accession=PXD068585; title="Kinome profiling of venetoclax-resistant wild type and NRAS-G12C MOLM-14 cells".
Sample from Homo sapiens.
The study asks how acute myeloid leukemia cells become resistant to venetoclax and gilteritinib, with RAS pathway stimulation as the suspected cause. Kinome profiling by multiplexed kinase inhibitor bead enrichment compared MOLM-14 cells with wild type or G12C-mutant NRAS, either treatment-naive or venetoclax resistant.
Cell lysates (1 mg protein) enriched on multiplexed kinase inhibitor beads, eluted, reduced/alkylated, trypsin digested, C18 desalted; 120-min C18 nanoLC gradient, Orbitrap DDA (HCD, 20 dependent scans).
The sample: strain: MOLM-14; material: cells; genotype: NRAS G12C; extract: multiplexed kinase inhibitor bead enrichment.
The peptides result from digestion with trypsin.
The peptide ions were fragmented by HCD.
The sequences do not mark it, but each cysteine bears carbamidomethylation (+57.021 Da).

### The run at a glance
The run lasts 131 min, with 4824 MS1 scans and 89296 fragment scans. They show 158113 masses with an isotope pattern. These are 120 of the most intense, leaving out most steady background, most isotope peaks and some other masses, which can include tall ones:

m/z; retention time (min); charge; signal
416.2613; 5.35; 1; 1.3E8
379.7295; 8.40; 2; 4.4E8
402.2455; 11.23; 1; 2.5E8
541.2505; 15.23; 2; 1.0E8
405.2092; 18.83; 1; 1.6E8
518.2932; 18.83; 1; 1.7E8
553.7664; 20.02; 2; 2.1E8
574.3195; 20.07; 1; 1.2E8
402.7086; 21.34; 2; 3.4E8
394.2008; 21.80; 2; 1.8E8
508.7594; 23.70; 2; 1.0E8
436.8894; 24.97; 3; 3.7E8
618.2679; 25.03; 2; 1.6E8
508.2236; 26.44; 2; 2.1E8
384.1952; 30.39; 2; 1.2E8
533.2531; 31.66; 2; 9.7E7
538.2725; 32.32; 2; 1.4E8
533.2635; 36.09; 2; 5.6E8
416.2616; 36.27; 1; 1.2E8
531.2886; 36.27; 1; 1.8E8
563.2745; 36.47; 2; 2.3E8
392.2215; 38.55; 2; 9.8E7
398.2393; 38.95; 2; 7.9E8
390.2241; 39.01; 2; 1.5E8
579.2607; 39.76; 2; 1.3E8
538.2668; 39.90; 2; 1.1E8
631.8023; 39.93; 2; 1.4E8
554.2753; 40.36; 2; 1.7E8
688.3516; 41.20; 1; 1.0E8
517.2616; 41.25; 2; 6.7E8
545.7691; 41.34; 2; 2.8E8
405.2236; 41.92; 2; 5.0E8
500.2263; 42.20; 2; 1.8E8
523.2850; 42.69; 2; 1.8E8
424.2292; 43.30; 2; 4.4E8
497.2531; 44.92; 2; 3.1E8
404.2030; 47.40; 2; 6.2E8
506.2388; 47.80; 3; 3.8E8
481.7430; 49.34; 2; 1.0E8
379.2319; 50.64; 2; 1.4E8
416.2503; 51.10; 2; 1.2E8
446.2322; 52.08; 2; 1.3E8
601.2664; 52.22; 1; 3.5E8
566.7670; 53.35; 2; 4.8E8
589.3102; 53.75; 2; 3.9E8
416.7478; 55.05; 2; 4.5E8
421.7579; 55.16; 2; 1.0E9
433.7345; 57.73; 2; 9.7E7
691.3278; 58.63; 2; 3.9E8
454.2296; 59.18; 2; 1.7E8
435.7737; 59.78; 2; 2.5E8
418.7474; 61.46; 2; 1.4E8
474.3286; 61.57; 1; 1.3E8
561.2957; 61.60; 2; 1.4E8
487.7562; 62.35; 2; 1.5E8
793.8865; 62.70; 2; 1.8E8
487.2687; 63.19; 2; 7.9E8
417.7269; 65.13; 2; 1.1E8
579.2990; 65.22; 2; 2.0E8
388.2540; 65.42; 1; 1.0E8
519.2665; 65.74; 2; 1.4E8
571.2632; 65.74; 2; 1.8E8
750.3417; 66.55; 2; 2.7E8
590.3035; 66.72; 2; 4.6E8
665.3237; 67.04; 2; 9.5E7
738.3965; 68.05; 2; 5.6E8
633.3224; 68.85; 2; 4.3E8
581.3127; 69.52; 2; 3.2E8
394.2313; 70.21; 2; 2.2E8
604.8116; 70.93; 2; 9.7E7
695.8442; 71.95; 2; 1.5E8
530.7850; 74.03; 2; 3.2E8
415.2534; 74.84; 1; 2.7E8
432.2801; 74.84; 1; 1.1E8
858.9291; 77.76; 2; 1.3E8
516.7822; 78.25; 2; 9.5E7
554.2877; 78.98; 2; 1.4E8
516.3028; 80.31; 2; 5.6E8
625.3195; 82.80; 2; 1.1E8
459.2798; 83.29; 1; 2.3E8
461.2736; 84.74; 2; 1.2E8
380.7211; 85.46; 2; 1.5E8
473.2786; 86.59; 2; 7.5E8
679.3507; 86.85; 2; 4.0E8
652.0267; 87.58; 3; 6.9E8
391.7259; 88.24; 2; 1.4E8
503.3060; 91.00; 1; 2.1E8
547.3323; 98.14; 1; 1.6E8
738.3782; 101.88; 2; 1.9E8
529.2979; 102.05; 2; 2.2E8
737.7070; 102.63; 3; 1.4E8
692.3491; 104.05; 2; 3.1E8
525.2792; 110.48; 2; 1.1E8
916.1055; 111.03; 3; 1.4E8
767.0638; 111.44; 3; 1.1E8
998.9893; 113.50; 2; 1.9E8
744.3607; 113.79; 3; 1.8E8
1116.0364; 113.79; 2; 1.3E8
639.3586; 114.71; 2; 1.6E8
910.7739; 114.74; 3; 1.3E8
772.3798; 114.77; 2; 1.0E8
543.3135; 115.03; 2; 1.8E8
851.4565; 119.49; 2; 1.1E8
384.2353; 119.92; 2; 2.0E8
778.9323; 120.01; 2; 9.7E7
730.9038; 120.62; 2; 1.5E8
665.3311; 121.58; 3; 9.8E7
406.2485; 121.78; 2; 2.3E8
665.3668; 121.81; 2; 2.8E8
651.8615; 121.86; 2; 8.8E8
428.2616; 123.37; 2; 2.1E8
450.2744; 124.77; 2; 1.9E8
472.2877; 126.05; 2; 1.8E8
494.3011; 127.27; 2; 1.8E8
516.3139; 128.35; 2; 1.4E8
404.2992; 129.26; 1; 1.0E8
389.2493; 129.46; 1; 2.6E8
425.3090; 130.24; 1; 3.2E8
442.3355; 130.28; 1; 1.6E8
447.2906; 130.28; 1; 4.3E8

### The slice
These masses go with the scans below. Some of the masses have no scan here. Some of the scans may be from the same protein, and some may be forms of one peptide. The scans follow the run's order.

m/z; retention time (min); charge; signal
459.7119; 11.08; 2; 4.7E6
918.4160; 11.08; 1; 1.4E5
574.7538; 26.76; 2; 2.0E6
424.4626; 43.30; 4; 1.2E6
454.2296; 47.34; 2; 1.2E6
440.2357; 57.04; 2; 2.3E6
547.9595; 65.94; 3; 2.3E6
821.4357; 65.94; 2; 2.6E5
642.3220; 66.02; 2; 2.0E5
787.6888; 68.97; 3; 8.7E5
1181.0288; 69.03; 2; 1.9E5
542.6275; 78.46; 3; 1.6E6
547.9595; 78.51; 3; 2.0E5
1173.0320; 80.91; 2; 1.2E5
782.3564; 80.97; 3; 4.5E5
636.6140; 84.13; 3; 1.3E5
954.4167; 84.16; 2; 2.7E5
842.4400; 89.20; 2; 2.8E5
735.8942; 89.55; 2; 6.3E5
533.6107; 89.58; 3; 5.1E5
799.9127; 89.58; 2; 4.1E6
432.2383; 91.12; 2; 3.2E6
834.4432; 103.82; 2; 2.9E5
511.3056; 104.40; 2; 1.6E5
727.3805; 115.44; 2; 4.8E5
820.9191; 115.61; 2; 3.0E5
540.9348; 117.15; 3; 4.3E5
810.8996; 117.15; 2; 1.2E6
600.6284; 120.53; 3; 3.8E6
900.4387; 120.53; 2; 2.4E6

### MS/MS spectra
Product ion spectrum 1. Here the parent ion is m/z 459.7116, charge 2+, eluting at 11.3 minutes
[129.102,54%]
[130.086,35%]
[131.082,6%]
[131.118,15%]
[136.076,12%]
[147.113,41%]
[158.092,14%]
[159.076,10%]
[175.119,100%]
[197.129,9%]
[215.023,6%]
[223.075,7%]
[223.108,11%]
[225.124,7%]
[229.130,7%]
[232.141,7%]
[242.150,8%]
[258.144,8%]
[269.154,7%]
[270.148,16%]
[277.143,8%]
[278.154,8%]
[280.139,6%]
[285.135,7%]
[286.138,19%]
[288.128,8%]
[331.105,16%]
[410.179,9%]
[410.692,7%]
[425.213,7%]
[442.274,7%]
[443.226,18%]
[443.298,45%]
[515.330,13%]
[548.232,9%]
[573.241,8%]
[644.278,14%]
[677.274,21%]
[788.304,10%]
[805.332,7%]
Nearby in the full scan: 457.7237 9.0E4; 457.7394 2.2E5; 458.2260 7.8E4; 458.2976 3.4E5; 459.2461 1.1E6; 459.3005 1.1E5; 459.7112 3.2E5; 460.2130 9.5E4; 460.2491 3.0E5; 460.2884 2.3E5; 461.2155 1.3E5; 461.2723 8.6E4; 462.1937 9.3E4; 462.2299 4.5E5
Assigned peaks: y1 +R at 175.119; y4 +EED at 548.232; y5 +E at 677.274; y6 +Q at 805.332; b2 +LQ at 242.150; y1-NH3 at 158.092; y6-NH3 at 788.304; b2-NH3 at 225.124
Possible sequences: {"LQEEEDR": "98%"}
Source protein: Ras association domain-containing protein 2 (RASSF2, P50749) (or a close relative)

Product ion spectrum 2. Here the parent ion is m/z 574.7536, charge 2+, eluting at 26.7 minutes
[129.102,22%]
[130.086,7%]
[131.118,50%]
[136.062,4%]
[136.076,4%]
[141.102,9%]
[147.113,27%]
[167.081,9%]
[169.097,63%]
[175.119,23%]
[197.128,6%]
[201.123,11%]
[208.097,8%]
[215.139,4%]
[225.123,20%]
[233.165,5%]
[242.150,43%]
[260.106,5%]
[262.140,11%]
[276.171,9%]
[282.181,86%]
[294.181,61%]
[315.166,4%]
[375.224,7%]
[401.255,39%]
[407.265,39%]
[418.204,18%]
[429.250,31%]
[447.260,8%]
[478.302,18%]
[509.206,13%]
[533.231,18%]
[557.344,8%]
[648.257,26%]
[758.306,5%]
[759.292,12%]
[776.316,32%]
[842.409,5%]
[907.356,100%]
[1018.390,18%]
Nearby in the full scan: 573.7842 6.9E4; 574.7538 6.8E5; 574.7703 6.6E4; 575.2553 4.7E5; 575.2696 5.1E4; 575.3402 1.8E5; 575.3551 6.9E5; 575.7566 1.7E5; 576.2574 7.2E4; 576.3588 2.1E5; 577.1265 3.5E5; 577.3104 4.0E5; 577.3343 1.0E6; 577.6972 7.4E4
Assigned peaks: y1 +R at 175.119; y3 +NE at 418.204; y4 +D at 533.231; y5 +D at 648.257; y6 +Q at 776.316; y7 +M at 907.356; b2 +LQ at 242.150; y6-H2O at 758.306; y6-NH3 at 759.292; y8-NH3 at 1018.390; y8-H2O^2 at 509.206; b2-NH3 at 225.123
Possible sequences: {"LQMQDDNER": "99%"}
Source protein: Ras association domain-containing protein 2 (RASSF2, P50749)

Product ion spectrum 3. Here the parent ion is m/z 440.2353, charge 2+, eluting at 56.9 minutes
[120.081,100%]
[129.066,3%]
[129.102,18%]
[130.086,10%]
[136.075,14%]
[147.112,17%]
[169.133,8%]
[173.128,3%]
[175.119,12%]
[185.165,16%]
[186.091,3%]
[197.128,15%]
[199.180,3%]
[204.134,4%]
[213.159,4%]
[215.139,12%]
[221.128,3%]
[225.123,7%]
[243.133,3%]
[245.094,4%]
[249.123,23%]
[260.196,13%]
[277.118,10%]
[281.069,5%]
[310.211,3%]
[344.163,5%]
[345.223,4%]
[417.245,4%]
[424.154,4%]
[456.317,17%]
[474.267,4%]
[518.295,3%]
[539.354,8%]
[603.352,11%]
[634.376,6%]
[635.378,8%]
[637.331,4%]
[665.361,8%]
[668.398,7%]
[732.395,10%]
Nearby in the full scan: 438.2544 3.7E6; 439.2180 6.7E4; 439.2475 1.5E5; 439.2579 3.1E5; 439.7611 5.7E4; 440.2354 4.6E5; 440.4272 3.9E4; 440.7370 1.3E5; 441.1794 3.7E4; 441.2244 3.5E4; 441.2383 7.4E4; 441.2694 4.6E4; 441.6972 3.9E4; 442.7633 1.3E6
Assigned peaks: y1 +K at 147.112; y2 +L at 260.196; y4 +PV at 456.317; y5 +M(ox) at 603.352; y6 +E at 732.395; b2 +FE at 277.118; b3 +M(ox) at 424.154; y1-H2O at 129.102; y1-NH3 at 130.086; y5-CH4SO at 539.354; y6-CH4SO at 668.398; a2 at 249.123; internal PV-CO at 169.133; internal VL-CO at 185.165; internal PV at 197.128; internal VL at 213.159; internal M(ox)P at 245.094; internal PVL at 310.211; internal M(ox)PV at 344.163; Imm-F at 120.081
Possible sequences: {"FEM(ox)PVLK": "99%"}
Source protein: Ras association domain-containing protein 2 (RASSF2, P50749)

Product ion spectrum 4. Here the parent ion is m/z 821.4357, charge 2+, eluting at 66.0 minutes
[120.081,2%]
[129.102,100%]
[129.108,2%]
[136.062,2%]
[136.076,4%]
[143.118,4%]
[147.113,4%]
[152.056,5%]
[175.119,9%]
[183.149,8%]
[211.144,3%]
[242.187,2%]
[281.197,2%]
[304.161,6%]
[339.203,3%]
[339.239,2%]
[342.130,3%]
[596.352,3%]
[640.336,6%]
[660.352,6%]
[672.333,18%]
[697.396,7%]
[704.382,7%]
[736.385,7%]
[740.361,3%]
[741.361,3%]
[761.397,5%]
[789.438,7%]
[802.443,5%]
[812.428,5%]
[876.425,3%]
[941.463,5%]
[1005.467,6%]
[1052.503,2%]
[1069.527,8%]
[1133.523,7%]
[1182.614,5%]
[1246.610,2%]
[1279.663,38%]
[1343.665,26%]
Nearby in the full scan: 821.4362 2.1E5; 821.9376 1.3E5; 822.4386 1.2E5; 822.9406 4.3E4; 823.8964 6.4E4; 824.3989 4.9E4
Assigned peaks: y1 +R at 175.119; y5 at 660.352; y6 +T at 761.397; y7 +D at 876.425; y8 +E at 1005.467; y9 +Q at 1133.523; y10 +L at 1246.610; y11 +P at 1343.665; y11^2 at 672.333; y12^2 +K at 736.385; y5-CH4SO at 596.352; y6-CH4SO at 697.396; y8-CH4SO at 941.463; y9-CH4SO at 1069.527; y10-CH4SO at 1182.614; y11-CH4SO at 1279.663; y11-CH4SO^2 at 640.336; y12-CH4SO^2 at 704.382; b3-H2O at 281.197; a2 at 143.118; precursor-CH4SO^2 at 789.438; precursor-H2O^2 at 812.428; internal PLQ at 339.203; internal LKP at 339.239
Possible sequences: {"GLKPLQEDTPQLM(ox)R": "99%"}
Source protein: Ras association domain-containing protein 2 (RASSF2, P50749)

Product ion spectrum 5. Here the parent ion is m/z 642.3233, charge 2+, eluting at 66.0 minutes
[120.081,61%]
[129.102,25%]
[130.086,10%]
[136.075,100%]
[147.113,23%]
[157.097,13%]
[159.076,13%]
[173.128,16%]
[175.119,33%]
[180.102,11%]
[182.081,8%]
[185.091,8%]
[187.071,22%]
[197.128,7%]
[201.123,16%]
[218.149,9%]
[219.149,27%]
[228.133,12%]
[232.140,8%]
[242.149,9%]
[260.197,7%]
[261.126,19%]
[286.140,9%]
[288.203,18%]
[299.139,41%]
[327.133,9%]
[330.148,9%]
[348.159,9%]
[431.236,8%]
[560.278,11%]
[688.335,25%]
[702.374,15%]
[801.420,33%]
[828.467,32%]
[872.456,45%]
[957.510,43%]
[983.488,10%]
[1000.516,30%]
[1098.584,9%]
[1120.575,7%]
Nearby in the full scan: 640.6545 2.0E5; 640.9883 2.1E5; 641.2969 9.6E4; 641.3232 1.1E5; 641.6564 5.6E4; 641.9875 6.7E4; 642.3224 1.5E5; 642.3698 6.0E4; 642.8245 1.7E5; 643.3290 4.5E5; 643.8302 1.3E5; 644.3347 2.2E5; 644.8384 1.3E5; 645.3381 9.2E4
Assigned peaks: y1 +R at 175.119; y2 +L at 288.203; y7 at 828.467; y8 +E at 957.510; y9 +Y at 1120.575; b2 +YY at 327.133; a2 at 299.139; Imm-Y at 136.075
Possible sequences: {"YYEGQNLQLR": "99%"}
Source protein: Ras association domain-containing protein 2 (RASSF2, P50749)

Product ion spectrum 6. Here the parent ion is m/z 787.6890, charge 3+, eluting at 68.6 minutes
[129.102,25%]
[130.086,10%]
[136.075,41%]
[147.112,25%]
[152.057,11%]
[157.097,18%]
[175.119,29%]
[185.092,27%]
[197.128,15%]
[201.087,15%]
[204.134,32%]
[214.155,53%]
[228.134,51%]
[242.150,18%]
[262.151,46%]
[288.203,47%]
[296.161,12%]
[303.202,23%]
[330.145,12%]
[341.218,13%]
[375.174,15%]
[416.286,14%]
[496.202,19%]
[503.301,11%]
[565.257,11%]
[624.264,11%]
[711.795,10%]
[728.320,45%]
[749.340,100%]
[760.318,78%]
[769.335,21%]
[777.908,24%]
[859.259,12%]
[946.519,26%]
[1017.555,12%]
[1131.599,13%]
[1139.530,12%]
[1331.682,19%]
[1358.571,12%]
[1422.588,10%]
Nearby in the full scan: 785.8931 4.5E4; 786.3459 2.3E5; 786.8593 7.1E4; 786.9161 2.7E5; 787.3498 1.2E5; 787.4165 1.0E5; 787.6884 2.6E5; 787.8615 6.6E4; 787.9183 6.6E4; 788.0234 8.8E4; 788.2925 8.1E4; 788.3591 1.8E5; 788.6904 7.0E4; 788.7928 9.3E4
Assigned peaks: y1 +R at 175.119; y2 +S at 262.151; y5 +STD at 565.257; y7 +PS at 749.340; y7^2 at 375.174; y13 at 1422.588; y13^2 at 711.795; y14^2 +P at 760.318; b2 +VQ at 228.134; b3 +I at 341.218; y13-CH4SO at 1358.571; y14-CH4SO^2 at 728.320; internal PPEGD at 496.202; internal PPEGDQ at 624.264
Possible sequences: {"VQISEVDAPPEGDQM(ox)PSSTDSR": "90%"}
Source protein: Ras association domain-containing protein 2 (RASSF2, P50749)

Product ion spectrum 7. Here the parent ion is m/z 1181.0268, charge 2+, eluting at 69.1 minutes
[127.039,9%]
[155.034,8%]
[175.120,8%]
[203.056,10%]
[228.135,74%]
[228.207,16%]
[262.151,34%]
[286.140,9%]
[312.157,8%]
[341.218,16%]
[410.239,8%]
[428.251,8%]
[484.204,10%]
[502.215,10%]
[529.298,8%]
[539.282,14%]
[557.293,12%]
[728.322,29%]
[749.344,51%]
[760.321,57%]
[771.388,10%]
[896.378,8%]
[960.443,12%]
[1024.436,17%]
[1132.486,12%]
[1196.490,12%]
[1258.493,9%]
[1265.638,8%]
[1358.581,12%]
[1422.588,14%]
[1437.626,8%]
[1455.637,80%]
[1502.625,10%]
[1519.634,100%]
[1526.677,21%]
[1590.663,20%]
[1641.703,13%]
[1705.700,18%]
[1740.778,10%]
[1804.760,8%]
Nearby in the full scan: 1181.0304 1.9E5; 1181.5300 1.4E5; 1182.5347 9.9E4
Same neutral mass as scan 6, at another charge and at about the same time. The peaks in common include that scan's b2, b3, y1, y2, y7, y13 and y14^2.
Assigned peaks: y1 +R at 175.120; y2 +S at 262.151; y7 at 749.344; y8 +M(ox) at 896.378; y9 +Q at 1024.436; y11 +GD at 1196.490; y13 +PE at 1422.588; y14 +P at 1519.634; y14^2 at 760.321; y15 +A at 1590.663; y16 +D at 1705.700; y17 +V at 1804.760; b2 +VQ at 228.135; b3 +I at 341.218; b4 +S at 428.251; b5 +E at 557.293; b7 +VD at 771.388; y9-CH4SO at 960.443; y11-CH4SO at 1132.486; y13-CH4SO at 1358.581; y14-CH4SO at 1455.637; y14-CH4SO^2 at 728.322; y15-CH4SO at 1526.677; y16-CH4SO at 1641.703; y17-CH4SO at 1740.778; b4-H2O at 410.239; b5-H2O at 539.282; a5 at 529.298; internal VDA at 286.140
Possible sequences: {"VQISEVDAPPEGDQM(ox)PSSTDSR": "99%"}
Source protein: Ras association domain-containing protein 2 (RASSF2, P50749)

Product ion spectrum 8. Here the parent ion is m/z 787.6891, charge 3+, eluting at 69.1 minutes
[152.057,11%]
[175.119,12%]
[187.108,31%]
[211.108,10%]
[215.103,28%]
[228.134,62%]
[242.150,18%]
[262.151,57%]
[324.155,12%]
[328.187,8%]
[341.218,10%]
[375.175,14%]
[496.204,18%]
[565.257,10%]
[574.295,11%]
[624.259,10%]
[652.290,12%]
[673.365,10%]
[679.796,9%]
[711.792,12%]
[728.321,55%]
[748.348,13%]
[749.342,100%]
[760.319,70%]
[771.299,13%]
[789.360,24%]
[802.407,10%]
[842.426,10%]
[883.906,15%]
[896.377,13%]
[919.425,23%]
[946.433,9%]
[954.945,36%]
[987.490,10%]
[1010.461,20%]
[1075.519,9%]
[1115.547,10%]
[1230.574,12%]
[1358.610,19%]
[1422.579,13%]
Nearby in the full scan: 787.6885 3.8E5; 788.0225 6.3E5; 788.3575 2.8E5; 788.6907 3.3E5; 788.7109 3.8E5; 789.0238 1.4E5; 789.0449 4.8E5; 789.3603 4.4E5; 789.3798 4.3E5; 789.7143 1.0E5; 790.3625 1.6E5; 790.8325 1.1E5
Same precursor as scan 6. The peaks in common include scan 6's y1, y2, y5, y7, y7^2, y13, y13^2 and y14^2.
Assigned peaks: y1 +R at 175.119; y2 +S at 262.151; y5 +STD at 565.257; y6 +S at 652.290; y7 +P at 749.342; y7^2 at 375.175; y8 +M(ox) at 896.377; y13 at 1422.579; y13^2 at 711.792; y14^2 +P at 760.319; b2 +VQ at 228.134; b3 +I at 341.218; b8 at 842.426; y13-CH4SO^2 at 679.796; y14-CH4SO^2 at 728.321; b2-NH3 at 211.108; internal VD-CO at 187.108; internal VD at 215.103; internal QI at 242.150; internal PPE at 324.155; internal PPEGD at 496.204; internal PPEGDQ at 624.259
Possible sequences: {"VQISEVDAPPEGDQM(ox)PSSTDSR": "90%"}
Source protein: Ras association domain-containing protein 2 (RASSF2, P50749)

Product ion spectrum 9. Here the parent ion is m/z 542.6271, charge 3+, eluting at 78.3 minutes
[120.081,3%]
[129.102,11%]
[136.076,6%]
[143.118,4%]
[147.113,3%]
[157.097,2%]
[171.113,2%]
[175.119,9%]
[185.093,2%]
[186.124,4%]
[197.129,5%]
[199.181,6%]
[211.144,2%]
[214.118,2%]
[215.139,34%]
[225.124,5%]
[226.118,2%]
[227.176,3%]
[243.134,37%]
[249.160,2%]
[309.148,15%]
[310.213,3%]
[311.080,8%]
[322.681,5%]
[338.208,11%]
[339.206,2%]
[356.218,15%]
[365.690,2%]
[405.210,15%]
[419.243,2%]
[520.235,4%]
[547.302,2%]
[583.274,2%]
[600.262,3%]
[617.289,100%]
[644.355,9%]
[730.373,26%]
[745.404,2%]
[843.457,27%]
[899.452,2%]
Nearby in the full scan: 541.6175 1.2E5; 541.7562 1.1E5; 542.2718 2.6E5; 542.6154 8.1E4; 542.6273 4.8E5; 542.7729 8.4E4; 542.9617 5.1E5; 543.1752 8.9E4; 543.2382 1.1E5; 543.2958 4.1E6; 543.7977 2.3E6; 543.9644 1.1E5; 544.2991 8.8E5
Against scan 4, the neutral mass is about 16.00 Da lighter. Recurring here: scan 4's y1. Shifted by that mass: that scan's y5 to 644.355, y6 to 745.404.
Assigned peaks: y1 +R at 175.119; y3 +LM at 419.243; y4 +Q at 547.302; y5 +P at 644.355; y5^2 at 322.681; y6 +T at 745.404; b2 +GL at 171.113; a2 at 143.118
Possible sequences: {"GLKPLQEDTPQLMR": "90%"}
Source protein: Ras association domain-containing protein 2 (RASSF2, P50749)

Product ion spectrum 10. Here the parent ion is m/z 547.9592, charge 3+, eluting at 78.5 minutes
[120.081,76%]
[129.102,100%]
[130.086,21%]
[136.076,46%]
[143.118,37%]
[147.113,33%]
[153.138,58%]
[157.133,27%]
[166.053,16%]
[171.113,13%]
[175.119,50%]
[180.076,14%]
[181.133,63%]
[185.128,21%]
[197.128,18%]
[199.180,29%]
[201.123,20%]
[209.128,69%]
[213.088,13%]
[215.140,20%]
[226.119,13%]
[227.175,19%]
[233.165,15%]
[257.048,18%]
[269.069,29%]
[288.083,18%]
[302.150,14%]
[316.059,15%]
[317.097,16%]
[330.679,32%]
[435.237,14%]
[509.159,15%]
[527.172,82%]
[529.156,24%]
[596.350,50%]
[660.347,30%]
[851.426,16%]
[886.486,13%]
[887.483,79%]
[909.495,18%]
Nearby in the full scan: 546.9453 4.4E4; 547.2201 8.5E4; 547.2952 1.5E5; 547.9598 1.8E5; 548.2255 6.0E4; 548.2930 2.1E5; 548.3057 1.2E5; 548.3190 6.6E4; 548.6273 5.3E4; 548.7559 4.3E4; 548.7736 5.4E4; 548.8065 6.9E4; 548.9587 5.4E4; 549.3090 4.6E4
Compared with scan 9, the neutral mass is about 16.00 Da heavier. Recurring here: scan 9's b2 and y1. Moved by the same mass, divided by the ion's charge: that scan's y3 to 435.237, y5 to 660.347, y5^2 to 330.679.
Assigned peaks: y1 +R at 175.119; y3 +LM(ox) at 435.237; y5 +PQ at 660.347; y5^2 at 330.679; b2 +GL at 171.113; y5-CH4SO at 596.350; a2 at 143.118
Possible sequences: {"GLKPLQEDTPQLM(ox)R": "90%"}
Source protein: Ras association domain-containing protein 2 (RASSF2, P50749)

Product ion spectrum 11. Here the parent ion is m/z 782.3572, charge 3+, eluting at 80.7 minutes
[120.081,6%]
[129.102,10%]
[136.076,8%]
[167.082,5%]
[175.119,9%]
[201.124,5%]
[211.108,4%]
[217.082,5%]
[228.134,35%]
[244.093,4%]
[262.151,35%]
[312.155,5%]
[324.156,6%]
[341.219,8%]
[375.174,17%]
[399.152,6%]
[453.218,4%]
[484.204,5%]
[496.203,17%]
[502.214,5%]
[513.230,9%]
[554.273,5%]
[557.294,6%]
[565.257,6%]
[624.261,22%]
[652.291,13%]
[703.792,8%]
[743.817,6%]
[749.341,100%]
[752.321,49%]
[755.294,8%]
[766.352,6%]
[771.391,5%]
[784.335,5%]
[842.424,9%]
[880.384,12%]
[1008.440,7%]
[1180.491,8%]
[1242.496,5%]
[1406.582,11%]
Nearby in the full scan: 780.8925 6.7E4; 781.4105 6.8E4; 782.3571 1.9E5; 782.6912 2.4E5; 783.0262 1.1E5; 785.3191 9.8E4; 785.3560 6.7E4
Against scan 7, the neutral mass is about 15.99 Da lighter. Recurring here: scan 7's b2, b3, b5, b7, y1, y2 and y7. Moved by the same mass, divided by the ion's charge: that scan's y8 to 880.384, y9 to 1008.440, y11 to 1180.491, y13 to 1406.582, y14^2 to 752.321.
Assigned peaks: y1 +R at 175.119; y2 +S at 262.151; y5 +STD at 565.257; y6 +S at 652.291; y7 +P at 749.341; y7^2 at 375.174; y8 +M at 880.384; y9 +Q at 1008.440; y11 +GD at 1180.491; y13 +PE at 1406.582; y13^2 at 703.792; y14^2 +P at 752.321; b2 +VQ at 228.134; b3 +I at 341.219; b5 +SE at 557.294; b7 +VD at 771.391; b8 +A at 842.424; y14-NH3^2 at 743.817; b2-NH3 at 211.108; internal IS at 201.124; internal SE at 217.082; internal DQ at 244.093; internal PPE at 324.156; internal PEGD at 399.152; internal PPEGD at 496.203; internal PPEGDQ at 624.261
Possible sequences: {"VQISEVDAPPEGDQMPSSTDSR": "99%"}
Source protein: Ras association domain-containing protein 2 (RASSF2, P50749)

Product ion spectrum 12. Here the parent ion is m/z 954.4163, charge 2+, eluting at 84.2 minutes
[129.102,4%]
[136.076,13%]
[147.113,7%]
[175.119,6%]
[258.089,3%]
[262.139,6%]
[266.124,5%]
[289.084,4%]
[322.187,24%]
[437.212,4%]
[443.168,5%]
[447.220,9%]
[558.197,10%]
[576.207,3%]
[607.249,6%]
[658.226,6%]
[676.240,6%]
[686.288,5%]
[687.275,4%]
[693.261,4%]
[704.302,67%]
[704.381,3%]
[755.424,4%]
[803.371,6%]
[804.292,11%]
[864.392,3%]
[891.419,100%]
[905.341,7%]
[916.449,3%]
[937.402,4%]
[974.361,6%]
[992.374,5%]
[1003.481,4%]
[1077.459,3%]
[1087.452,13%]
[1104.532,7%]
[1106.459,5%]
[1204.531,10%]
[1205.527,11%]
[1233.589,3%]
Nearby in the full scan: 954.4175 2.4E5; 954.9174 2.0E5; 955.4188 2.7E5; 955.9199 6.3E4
Assigned peaks: y1 +K at 147.113; y2 +D at 262.139; y4 +GQ at 447.220; y5 +C at 607.249; y6 +P at 704.302; y7 +V at 803.371; y8 +L at 916.449; y9 +S at 1003.481; y10 +T at 1104.532; b2 +(ac)-MD at 289.084; b5 +YSH at 676.240; b6 +Q at 804.292; b7 +T at 905.341; b8 +S at 992.374; b10 +LV at 1204.531; y1-H2O at 129.102; y6-H2O at 686.288; y6-NH3 at 687.275; b5-H2O at 658.226; b8-H2O at 974.361; b9-H2O at 1087.452; internal PC at 258.089; internal HQ at 266.124; internal PCGQ at 443.168; internal PCGQD at 558.197; Imm-Y at 136.076; b10+i at 1205.527
Possible sequences: {"(ac)-MDYSHQTSLVPCGQDK": "99%"}
Source protein: Ras association domain-containing protein 2 (RASSF2, P50749)

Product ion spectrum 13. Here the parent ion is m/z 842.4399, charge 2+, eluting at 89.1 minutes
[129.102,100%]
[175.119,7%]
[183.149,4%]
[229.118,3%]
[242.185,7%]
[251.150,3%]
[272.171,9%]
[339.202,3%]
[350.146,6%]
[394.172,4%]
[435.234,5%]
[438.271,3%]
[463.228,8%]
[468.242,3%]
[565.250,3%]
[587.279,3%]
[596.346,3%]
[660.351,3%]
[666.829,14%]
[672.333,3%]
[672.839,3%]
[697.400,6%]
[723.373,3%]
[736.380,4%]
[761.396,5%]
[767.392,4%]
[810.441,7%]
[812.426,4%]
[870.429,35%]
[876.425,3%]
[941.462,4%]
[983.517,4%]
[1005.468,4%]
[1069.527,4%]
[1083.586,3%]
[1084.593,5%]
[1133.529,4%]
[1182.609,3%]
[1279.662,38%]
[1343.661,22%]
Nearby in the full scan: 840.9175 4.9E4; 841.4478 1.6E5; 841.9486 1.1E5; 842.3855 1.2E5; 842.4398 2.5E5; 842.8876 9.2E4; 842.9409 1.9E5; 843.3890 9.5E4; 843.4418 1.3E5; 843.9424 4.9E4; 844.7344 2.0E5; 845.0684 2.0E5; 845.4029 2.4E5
Relative to scan 4, this peptide measures about 42.01 Da heavier. The peaks in common include that scan's y5, y6, y7, y8, y9, y11, y11^2 and y12^2.
Assigned peaks: y1 +R at 175.119; y3 +LM(ox) at 435.234; y5 +PQ at 660.351; y6 +T at 761.396; y7 +D at 876.425; y8 +E at 1005.468; y9 +Q at 1133.529; y11 +PL at 1343.661; y11^2 at 672.333; y12^2 +K at 736.380; b4 at 438.271; y6-CH4SO at 697.400; y7-CH4SO at 812.426; y8-CH4SO at 941.462; y9-CH4SO at 1069.527; y10-CH4SO at 1182.609; y11-CH4SO at 1279.662; precursor-CH4SO^2 at 810.441; y11^2+i at 672.839
Possible sequences: {"(ac)-GLKPLQEDTPQLM(ox)R": "85%", "other": "15%"}
Source protein: Ras association domain-containing protein 2 (RASSF2, P50749)

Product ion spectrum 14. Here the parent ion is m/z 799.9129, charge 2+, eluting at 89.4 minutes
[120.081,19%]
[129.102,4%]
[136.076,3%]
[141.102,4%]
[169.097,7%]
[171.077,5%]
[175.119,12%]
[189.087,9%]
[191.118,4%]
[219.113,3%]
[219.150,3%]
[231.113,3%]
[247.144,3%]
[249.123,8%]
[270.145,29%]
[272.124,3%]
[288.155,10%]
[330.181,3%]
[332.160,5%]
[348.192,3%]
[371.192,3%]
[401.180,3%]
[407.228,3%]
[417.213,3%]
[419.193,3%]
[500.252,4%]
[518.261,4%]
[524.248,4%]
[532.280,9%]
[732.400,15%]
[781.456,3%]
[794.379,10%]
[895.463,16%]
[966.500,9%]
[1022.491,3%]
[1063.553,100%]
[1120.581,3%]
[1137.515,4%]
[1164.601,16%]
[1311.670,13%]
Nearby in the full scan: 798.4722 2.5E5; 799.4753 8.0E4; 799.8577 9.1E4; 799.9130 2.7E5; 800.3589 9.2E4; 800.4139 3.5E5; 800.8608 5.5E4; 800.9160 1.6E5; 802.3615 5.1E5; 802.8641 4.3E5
Assigned peaks: y1 +R at 175.119; y7 at 732.400; y8 +Y at 895.463; y9 +A at 966.500; y10 +P at 1063.553; y10^2 at 532.280; y11 +T at 1164.601; y12 +F at 1311.670; b2 +TS at 189.087; b3 +V at 288.155; b2-H2O at 171.077; b3-H2O at 270.145; b4-H2O at 417.213; b5-H2O at 518.261; internal PA-CO at 141.102; internal PA at 169.097; internal VF-CO at 219.150; internal FT-H2O at 231.113; internal VF at 247.144; internal FT at 249.123; internal VFT-H2O at 330.181; internal PAY at 332.160; internal VFT at 348.192; Imm-F at 120.081; Imm-Y at 136.076
Possible sequences: {"TSVFTPAYGSVTNVR": "99%"}
Source protein: Ras association domain-containing protein 2 (RASSF2, P50749) (or a close relative)
Likely interfering peptide: FADQDDIGNVSFDR (2+), giving b2 at 219.113; y4 at 524.248; y7 at 794.379; y9 at 1022.491; y10 at 1137.515

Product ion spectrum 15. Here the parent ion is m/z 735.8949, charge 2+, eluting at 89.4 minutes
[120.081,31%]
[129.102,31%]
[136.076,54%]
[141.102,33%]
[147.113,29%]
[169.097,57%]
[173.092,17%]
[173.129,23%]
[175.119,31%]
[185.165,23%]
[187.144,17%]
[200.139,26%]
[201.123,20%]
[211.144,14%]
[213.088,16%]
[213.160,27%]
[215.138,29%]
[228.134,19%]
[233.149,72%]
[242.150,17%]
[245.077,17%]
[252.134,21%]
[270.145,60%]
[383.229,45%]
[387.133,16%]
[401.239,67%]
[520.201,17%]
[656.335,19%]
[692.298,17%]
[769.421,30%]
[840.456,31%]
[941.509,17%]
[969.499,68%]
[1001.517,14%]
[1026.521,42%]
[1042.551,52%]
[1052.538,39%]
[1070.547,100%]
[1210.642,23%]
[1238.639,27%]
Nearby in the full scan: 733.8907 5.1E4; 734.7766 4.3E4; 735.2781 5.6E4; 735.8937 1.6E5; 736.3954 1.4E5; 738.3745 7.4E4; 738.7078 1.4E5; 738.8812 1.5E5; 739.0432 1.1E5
Assigned peaks: y2 +TI at 233.149; y4 +PA at 401.239; b5 at 656.335; b6 +I at 769.421; b7 +A at 840.456; b8 +E at 969.499; b9 +T at 1070.547; b11 +PA at 1238.639; y2-H2O at 215.138; y4-H2O at 383.229; b9-H2O at 1052.538; a8 at 941.509; a9 at 1042.551; a11 at 1210.642; internal PA-CO at 141.102; internal PA at 169.097; internal AT at 173.092; internal TPA-H2O at 252.134; internal TPA at 270.145
Possible sequences: {"QRLEEIAETPATI": "99%"}
Source protein: Ras association domain-containing protein 2 (RASSF2, P50749)

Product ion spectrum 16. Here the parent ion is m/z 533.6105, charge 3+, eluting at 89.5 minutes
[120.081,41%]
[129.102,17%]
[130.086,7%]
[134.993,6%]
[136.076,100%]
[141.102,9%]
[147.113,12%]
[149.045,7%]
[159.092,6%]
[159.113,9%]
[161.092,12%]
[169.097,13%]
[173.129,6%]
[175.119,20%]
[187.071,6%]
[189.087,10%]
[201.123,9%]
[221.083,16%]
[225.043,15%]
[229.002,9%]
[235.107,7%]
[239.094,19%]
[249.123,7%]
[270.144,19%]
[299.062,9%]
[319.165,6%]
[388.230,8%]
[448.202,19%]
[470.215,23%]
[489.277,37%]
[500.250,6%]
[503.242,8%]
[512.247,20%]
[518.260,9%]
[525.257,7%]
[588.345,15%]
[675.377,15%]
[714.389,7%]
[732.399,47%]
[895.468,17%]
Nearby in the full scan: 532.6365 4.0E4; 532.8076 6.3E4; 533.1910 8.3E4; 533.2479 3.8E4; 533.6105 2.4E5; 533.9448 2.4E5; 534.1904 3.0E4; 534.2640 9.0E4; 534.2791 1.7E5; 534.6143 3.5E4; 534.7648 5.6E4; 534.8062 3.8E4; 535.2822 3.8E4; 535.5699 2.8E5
The same neutral mass as scan 14, at another charge and at about the same time. Shared peaks include scan 14's b2, y1, y7 and y8.
Assigned peaks: y1 +R at 175.119; y3 +NV at 388.230; y4 +T at 489.277; y5 +V at 588.345; y6 +S at 675.377; y7 +G at 732.399; y8 +Y at 895.468; b2 +TS at 189.087; y7-H2O at 714.389; b3-H2O at 270.144; b5-H2O at 518.260; a2 at 161.092; internal PA-CO at 141.102; internal PA at 169.097; internal VT-CO at 173.129; internal VT at 201.123; internal AY at 235.107; internal FT at 249.123; Imm-F at 120.081; Imm-Y at 136.076
Possible sequences: {"TSVFTPAYGSVTNVR": "99%"}
Source protein: Ras association domain-containing protein 2 (RASSF2, P50749) (or a close relative)

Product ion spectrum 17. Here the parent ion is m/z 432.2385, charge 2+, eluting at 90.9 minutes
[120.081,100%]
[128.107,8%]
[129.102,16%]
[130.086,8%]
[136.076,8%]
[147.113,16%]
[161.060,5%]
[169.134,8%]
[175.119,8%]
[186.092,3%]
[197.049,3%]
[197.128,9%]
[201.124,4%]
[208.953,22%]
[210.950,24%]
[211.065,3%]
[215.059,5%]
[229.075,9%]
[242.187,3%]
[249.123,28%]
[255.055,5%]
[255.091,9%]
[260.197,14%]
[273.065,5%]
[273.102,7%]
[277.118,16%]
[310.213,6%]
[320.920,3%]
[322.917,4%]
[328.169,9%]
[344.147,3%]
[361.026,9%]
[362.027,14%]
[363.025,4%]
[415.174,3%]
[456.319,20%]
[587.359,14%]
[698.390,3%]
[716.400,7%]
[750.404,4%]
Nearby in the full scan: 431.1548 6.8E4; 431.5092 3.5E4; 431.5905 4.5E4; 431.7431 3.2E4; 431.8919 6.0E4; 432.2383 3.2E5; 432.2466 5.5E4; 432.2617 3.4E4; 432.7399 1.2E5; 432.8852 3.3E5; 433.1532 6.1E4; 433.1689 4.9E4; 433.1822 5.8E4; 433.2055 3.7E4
Against scan 3, this peptide measures about 15.99 Da lighter. Recurring here: scan 3's b2, y1, y2 and y4. Moved by the same mass: scan 3's y5 to 587.359, y6 to 716.400.
Assigned peaks: y1 +K at 147.113; y2 +L at 260.197; y4 +PV at 456.319; y5 +M at 587.359; y6 +E at 716.400; b2 +FE at 277.118; y1-H2O at 129.102; y1-NH3 at 130.086; y2-H2O at 242.187; y6-H2O at 698.390; a2 at 249.123; internal PV-CO at 169.134; internal PV at 197.128; internal PVL at 310.213; internal MPV at 328.169; Imm-F at 120.081
Possible sequences: {"FEMPVLK": "99%"}
Source protein: Ras association domain-containing protein 2 (RASSF2, P50749)

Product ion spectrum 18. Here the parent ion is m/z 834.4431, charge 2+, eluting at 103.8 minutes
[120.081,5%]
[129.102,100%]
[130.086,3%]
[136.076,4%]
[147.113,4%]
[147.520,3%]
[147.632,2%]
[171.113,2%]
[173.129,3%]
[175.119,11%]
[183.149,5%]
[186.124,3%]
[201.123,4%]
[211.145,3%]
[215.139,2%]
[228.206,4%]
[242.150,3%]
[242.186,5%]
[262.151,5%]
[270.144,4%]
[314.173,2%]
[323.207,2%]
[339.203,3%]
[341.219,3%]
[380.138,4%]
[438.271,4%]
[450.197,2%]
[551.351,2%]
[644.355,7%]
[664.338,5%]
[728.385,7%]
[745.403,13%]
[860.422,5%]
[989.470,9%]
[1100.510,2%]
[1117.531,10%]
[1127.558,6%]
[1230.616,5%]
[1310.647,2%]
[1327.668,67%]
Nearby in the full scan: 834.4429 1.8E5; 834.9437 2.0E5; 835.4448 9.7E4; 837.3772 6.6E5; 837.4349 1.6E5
Relative to scan 13, the neutral mass is about 15.99 Da lighter. Recurring here: that scan's b4 and y1. Moved by the same mass: that scan's y5 to 644.355, y6 to 745.403, y7 to 860.422, y8 to 989.470, y9 to 1117.531.
Assigned peaks: y1 +R at 175.119; y5 at 644.355; y6 +T at 745.403; y7 +D at 860.422; y8 +E at 989.470; y9 +Q at 1117.531; y10 +L at 1230.616; y11 +P at 1327.668; y11^2 at 664.338; y12^2 +K at 728.385; b3 +(ac)-GLK at 341.219; b4 +P at 438.271; b5 +L at 551.351; y9-NH3 at 1100.510; y11-NH3 at 1310.647; b3-H2O at 323.207; internal PL-CO at 183.149; internal PL at 211.145; internal LQ at 242.150; internal LK at 242.186; internal PLQ at 339.203
Possible sequences: {"(ac)-GLKPLQEDTPQLMR": "85%", "other": "15%"}
Source protein: Ras association domain-containing protein 2 (RASSF2, P50749)

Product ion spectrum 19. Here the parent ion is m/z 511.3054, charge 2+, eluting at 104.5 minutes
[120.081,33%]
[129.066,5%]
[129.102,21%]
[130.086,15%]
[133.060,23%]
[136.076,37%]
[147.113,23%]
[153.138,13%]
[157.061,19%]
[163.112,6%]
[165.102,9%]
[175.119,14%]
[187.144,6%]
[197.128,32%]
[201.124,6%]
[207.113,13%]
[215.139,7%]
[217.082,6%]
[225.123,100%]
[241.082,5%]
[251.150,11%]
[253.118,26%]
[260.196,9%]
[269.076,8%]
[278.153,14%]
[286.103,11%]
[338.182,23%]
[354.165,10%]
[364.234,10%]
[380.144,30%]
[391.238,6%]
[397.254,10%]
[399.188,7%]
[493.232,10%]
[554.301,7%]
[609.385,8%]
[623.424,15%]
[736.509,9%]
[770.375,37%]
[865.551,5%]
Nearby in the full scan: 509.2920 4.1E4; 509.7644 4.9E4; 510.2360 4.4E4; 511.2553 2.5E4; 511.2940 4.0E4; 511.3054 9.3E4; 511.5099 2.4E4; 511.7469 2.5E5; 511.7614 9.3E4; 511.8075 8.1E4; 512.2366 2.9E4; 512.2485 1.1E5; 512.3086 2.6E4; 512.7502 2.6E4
Assigned peaks: y1 +K at 147.113; y2 +L at 260.196; y3 +H at 397.254; y5 +LL at 623.424; y6 +L at 736.509; y7 +E at 865.551; b1 +(ac)-N at 157.061; b2 +E at 286.103; b3 +L at 399.188; y1-H2O at 129.102; y1-NH3 at 130.086; b2-NH3 at 269.076; a1 at 129.066; internal LLH at 364.234
Possible sequences: {"(ac)-NELLLHLK": "85%", "other": "15%"}
Source protein: Ras association domain-containing protein 2 (RASSF2, P50749)

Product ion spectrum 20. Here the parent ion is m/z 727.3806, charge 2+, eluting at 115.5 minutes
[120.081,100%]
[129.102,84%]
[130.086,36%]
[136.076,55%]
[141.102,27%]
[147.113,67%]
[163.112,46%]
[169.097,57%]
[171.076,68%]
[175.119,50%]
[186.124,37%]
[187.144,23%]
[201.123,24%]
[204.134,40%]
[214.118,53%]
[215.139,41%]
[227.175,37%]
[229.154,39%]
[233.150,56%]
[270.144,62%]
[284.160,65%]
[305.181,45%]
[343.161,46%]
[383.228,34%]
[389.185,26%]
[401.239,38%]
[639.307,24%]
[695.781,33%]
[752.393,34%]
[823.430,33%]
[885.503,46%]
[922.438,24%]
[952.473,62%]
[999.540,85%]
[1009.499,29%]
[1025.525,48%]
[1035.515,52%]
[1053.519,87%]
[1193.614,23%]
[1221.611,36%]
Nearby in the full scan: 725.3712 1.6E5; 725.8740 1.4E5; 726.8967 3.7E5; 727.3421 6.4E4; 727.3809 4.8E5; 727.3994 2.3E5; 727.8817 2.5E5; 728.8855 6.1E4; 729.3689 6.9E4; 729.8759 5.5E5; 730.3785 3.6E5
Against scan 15, this peptide measures about 17.03 Da lighter. Shared peaks include scan 15's y2 and y4. Shifted by that mass: scan 15's b5 to 639.307, b6 to 752.393, b7 to 823.430, b8 to 952.473, b9 to 1053.519.
Assigned peaks: y2 +TI at 233.150; y4 +PA at 401.239; b5 at 639.307; b6 +I at 752.393; b7 +A at 823.430; b8 +E at 952.473; b9 +T at 1053.519; b11 +PA at 1221.611; y2-H2O at 215.139; y4-H2O at 383.228; b9-H2O at 1035.515; a9 at 1025.525; a11 at 1193.614; internal TPA at 270.144
Possible sequences: {"(pyro)-QRLEEIAETPATI": "99%"}
Source protein: Ras association domain-containing protein 2 (RASSF2, P50749)

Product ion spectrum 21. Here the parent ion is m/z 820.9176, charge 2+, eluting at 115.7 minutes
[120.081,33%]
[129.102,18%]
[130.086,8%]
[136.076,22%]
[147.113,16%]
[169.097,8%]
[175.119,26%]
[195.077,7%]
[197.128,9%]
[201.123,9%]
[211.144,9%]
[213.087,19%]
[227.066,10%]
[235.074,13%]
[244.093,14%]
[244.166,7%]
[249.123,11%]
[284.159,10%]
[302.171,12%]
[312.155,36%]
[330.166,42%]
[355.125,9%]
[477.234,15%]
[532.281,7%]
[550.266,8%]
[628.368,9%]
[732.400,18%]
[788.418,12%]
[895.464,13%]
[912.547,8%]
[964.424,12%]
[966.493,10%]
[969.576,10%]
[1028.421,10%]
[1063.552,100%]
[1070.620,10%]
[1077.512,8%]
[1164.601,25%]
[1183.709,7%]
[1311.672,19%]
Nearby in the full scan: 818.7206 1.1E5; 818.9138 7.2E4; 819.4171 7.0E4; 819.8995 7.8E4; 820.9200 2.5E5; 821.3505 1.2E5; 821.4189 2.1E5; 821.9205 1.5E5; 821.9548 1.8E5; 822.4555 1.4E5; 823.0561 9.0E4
Compared with scan 14, this peptide measures about 42.01 Da heavier. The peaks in common include that scan's y1, y7, y8, y9, y10, y10^2, y11 and y12. Shifted by that mass: that scan's b3 to 330.166.
Assigned peaks: y1 +R at 175.119; y7 at 732.400; y8 +Y at 895.464; y9 +A at 966.493; y10 +P at 1063.552; y10^2 at 532.281; y11 +T at 1164.601; y12 +F at 1311.672; b3 +(ac)-TSV at 330.166; b4 +F at 477.234; b2-H2O at 213.087; b3-H2O at 312.155; a3 at 302.171; internal PA at 169.097; internal VT at 201.123; internal FT at 249.123; Imm-F at 120.081; Imm-Y at 136.076
Possible sequences: {"(ac)-TSVFTPAYGSVTNVR": "90%"}
Source protein: Ras association domain-containing protein 2 (RASSF2, P50749) (or a close relative)

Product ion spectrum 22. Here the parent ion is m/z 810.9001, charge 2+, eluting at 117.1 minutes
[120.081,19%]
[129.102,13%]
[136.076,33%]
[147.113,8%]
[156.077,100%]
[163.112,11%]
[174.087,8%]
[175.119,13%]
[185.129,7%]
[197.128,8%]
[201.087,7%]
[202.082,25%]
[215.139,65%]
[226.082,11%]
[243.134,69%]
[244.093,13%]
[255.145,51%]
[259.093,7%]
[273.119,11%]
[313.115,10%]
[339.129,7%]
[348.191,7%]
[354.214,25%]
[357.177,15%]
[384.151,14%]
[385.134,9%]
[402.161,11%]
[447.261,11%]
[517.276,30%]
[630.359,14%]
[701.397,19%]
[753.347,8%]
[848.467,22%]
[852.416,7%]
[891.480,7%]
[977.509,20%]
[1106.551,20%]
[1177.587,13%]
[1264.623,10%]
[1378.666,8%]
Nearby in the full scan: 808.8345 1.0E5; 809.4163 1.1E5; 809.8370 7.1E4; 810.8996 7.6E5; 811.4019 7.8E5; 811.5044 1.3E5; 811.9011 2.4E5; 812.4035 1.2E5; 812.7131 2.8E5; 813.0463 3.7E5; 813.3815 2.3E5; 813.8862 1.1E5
Assigned peaks: y1 +H at 156.077; y2 +V at 255.145; y3 +V at 354.214; y4 +Y at 517.276; y5 +L at 630.359; y6 +A at 701.397; y7 +F at 848.467; y8 +E at 977.509; y9 +E at 1106.551; y10 +A at 1177.587; y11 +S at 1264.623; y12 +N at 1378.666; b2 +IE at 243.134; b3 +N at 357.177; a2 at 215.139; internal NS-CO at 174.087; internal AL at 185.129; internal AE at 201.087; internal NS at 202.082; internal EN-H2O at 226.082; internal EN at 244.093; internal EE at 259.093; internal NSA at 273.119; internal ALY at 348.191; internal ENSA at 402.161; internal ALYV at 447.261; Imm-F at 120.081; Imm-Y at 136.076
Possible sequences: {"IENSAEEFALYVVH": "99%"}
Source protein: Ras association domain-containing protein 2 (RASSF2, P50749)

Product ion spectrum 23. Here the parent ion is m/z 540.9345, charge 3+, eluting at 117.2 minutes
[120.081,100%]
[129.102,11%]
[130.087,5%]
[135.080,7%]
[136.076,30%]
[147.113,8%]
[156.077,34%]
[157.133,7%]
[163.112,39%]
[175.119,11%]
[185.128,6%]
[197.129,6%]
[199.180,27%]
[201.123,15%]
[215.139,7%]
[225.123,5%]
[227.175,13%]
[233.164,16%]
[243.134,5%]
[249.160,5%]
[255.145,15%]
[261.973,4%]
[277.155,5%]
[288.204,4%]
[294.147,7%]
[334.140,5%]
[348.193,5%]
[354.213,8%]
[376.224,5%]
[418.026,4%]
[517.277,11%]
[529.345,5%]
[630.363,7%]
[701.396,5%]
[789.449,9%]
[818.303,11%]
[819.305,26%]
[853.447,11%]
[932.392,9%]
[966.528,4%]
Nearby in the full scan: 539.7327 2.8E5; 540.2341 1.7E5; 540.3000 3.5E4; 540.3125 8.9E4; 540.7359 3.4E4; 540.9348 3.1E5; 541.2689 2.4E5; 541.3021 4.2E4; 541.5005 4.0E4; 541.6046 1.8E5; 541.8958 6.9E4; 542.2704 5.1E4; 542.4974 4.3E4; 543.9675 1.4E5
The same neutral mass as scan 22, in a different charge state and at about the same time. Shared peaks include scan 22's b2, y1, y2, y3, y4, y5 and y6.
Assigned peaks: y1 +H at 156.077; y2 +V at 255.145; y3 +V at 354.213; y4 +Y at 517.277; y5 +L at 630.363; y6 +A at 701.396; b2 +IE at 243.134; b2-H2O at 225.123; a2 at 215.139; internal AL-CO at 157.133; internal AL at 185.128; internal LY-CO at 249.160; internal LY at 277.155; internal ALY at 348.193; internal LYV at 376.224; Imm-F at 120.081; Imm-Y at 136.076
Possible sequences: {"IENSAEEFALYVVH": "99%"}
Source protein: Ras association domain-containing protein 2 (RASSF2, P50749)

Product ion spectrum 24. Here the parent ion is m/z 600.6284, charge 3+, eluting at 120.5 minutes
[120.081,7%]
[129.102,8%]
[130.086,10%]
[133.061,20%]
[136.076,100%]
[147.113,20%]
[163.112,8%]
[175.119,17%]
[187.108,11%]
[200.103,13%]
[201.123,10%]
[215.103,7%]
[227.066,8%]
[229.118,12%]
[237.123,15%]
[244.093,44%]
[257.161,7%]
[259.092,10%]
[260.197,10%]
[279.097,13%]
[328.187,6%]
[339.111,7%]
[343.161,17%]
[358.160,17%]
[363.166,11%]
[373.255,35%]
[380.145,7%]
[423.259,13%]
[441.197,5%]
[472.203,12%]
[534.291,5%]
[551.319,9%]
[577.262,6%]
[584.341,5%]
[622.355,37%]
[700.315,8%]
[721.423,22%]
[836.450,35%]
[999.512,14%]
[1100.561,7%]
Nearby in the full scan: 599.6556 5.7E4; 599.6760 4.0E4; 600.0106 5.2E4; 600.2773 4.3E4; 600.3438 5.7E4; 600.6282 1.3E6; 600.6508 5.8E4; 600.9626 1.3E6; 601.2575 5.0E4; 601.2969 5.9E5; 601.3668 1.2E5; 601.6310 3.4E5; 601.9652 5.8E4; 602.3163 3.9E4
Assigned peaks: y1 +K at 147.113; y2 +I at 260.197; y3 +Y at 423.259; y4 +Q at 551.319; y5 +A at 622.355; y6 +V at 721.423; y7 +D at 836.450; y8 +Y at 999.512; y9 +T at 1100.561; b2 +DQ at 244.093; b3 +V at 343.161; b4 +E at 472.203; b6 +EV at 700.315; y1-H2O at 129.102; y1-NH3 at 130.086; y4-NH3 at 534.291; b2-NH3 at 227.066; internal DV-CO at 187.108; internal AQ at 200.103; internal VT at 201.123; internal DV at 215.103; internal VE at 229.118; internal EE at 259.092; internal YD at 279.097; internal VEE at 358.160; internal AQY at 363.166; internal TYD at 380.145; Imm-Y at 136.076
Possible sequences: {"DQVEEVTYDVAQYIK": "99%"}
Source protein: Ras association domain-containing protein 2 (RASSF2, P50749)

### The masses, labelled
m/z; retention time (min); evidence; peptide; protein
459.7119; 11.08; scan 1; LQEEEDR; RASSF2 (or a close relative)
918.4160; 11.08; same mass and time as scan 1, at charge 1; LQEEEDR; RASSF2 (or a close relative)
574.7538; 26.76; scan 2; LQMQDDNER; RASSF2
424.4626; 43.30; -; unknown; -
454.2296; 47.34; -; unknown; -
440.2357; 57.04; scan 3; FEM(ox)PVLK; RASSF2
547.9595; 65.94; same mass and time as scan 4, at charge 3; GLKPLQEDTPQLM(ox)R; RASSF2
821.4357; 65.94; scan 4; GLKPLQEDTPQLM(ox)R; RASSF2
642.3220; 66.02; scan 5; YYEGQNLQLR; RASSF2
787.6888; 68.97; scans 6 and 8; VQISEVDAPPEGDQM(ox)PSSTDSR; RASSF2
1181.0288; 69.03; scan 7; VQISEVDAPPEGDQM(ox)PSSTDSR; RASSF2
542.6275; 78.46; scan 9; GLKPLQEDTPQLMR; RASSF2
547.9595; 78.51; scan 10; GLKPLQEDTPQLM(ox)R; RASSF2
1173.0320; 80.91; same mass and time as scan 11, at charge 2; VQISEVDAPPEGDQMPSSTDSR; RASSF2
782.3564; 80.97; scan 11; VQISEVDAPPEGDQMPSSTDSR; RASSF2
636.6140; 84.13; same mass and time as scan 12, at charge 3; (ac)-MDYSHQTSLVPCGQDK; RASSF2
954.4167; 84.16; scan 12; (ac)-MDYSHQTSLVPCGQDK; RASSF2
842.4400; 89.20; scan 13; (ac)-GLKPLQEDTPQLM(ox)R; RASSF2
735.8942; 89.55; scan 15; QRLEEIAETPATI; RASSF2
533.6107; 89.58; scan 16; TSVFTPAYGSVTNVR; RASSF2 (or a close relative)
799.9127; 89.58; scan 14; TSVFTPAYGSVTNVR; RASSF2 (or a close relative)
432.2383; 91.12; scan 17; FEMPVLK; RASSF2
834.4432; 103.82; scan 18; (ac)-GLKPLQEDTPQLMR; RASSF2
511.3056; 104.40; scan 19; (ac)-NELLLHLK; RASSF2
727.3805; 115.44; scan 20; (pyro)-QRLEEIAETPATI; RASSF2
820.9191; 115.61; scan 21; (ac)-TSVFTPAYGSVTNVR; RASSF2 (or a close relative)
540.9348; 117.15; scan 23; IENSAEEFALYVVH; RASSF2
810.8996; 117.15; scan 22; IENSAEEFALYVVH; RASSF2
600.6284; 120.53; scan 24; DQVEEVTYDVAQYIK; RASSF2
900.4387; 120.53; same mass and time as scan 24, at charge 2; DQVEEVTYDVAQYIK; RASSF2

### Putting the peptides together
- Scans 1, 2, 3, 4, 5, 6, 7, 8, 9, 10, 11, 12, 13, 14, 15, 16, 17, 18, 19, 20, 21, 22, 23 and 24: 12 peptides of Ras association domain-containing protein 2 (RASSF2, P50749). These scans cover residues 1-16, 21-28, 33-42, 68-76, 107-142, 180-194, 214-227, 263-284, 290-296 and 314-326 of its 326 residues. 2 of the peptides could also come from a close relative.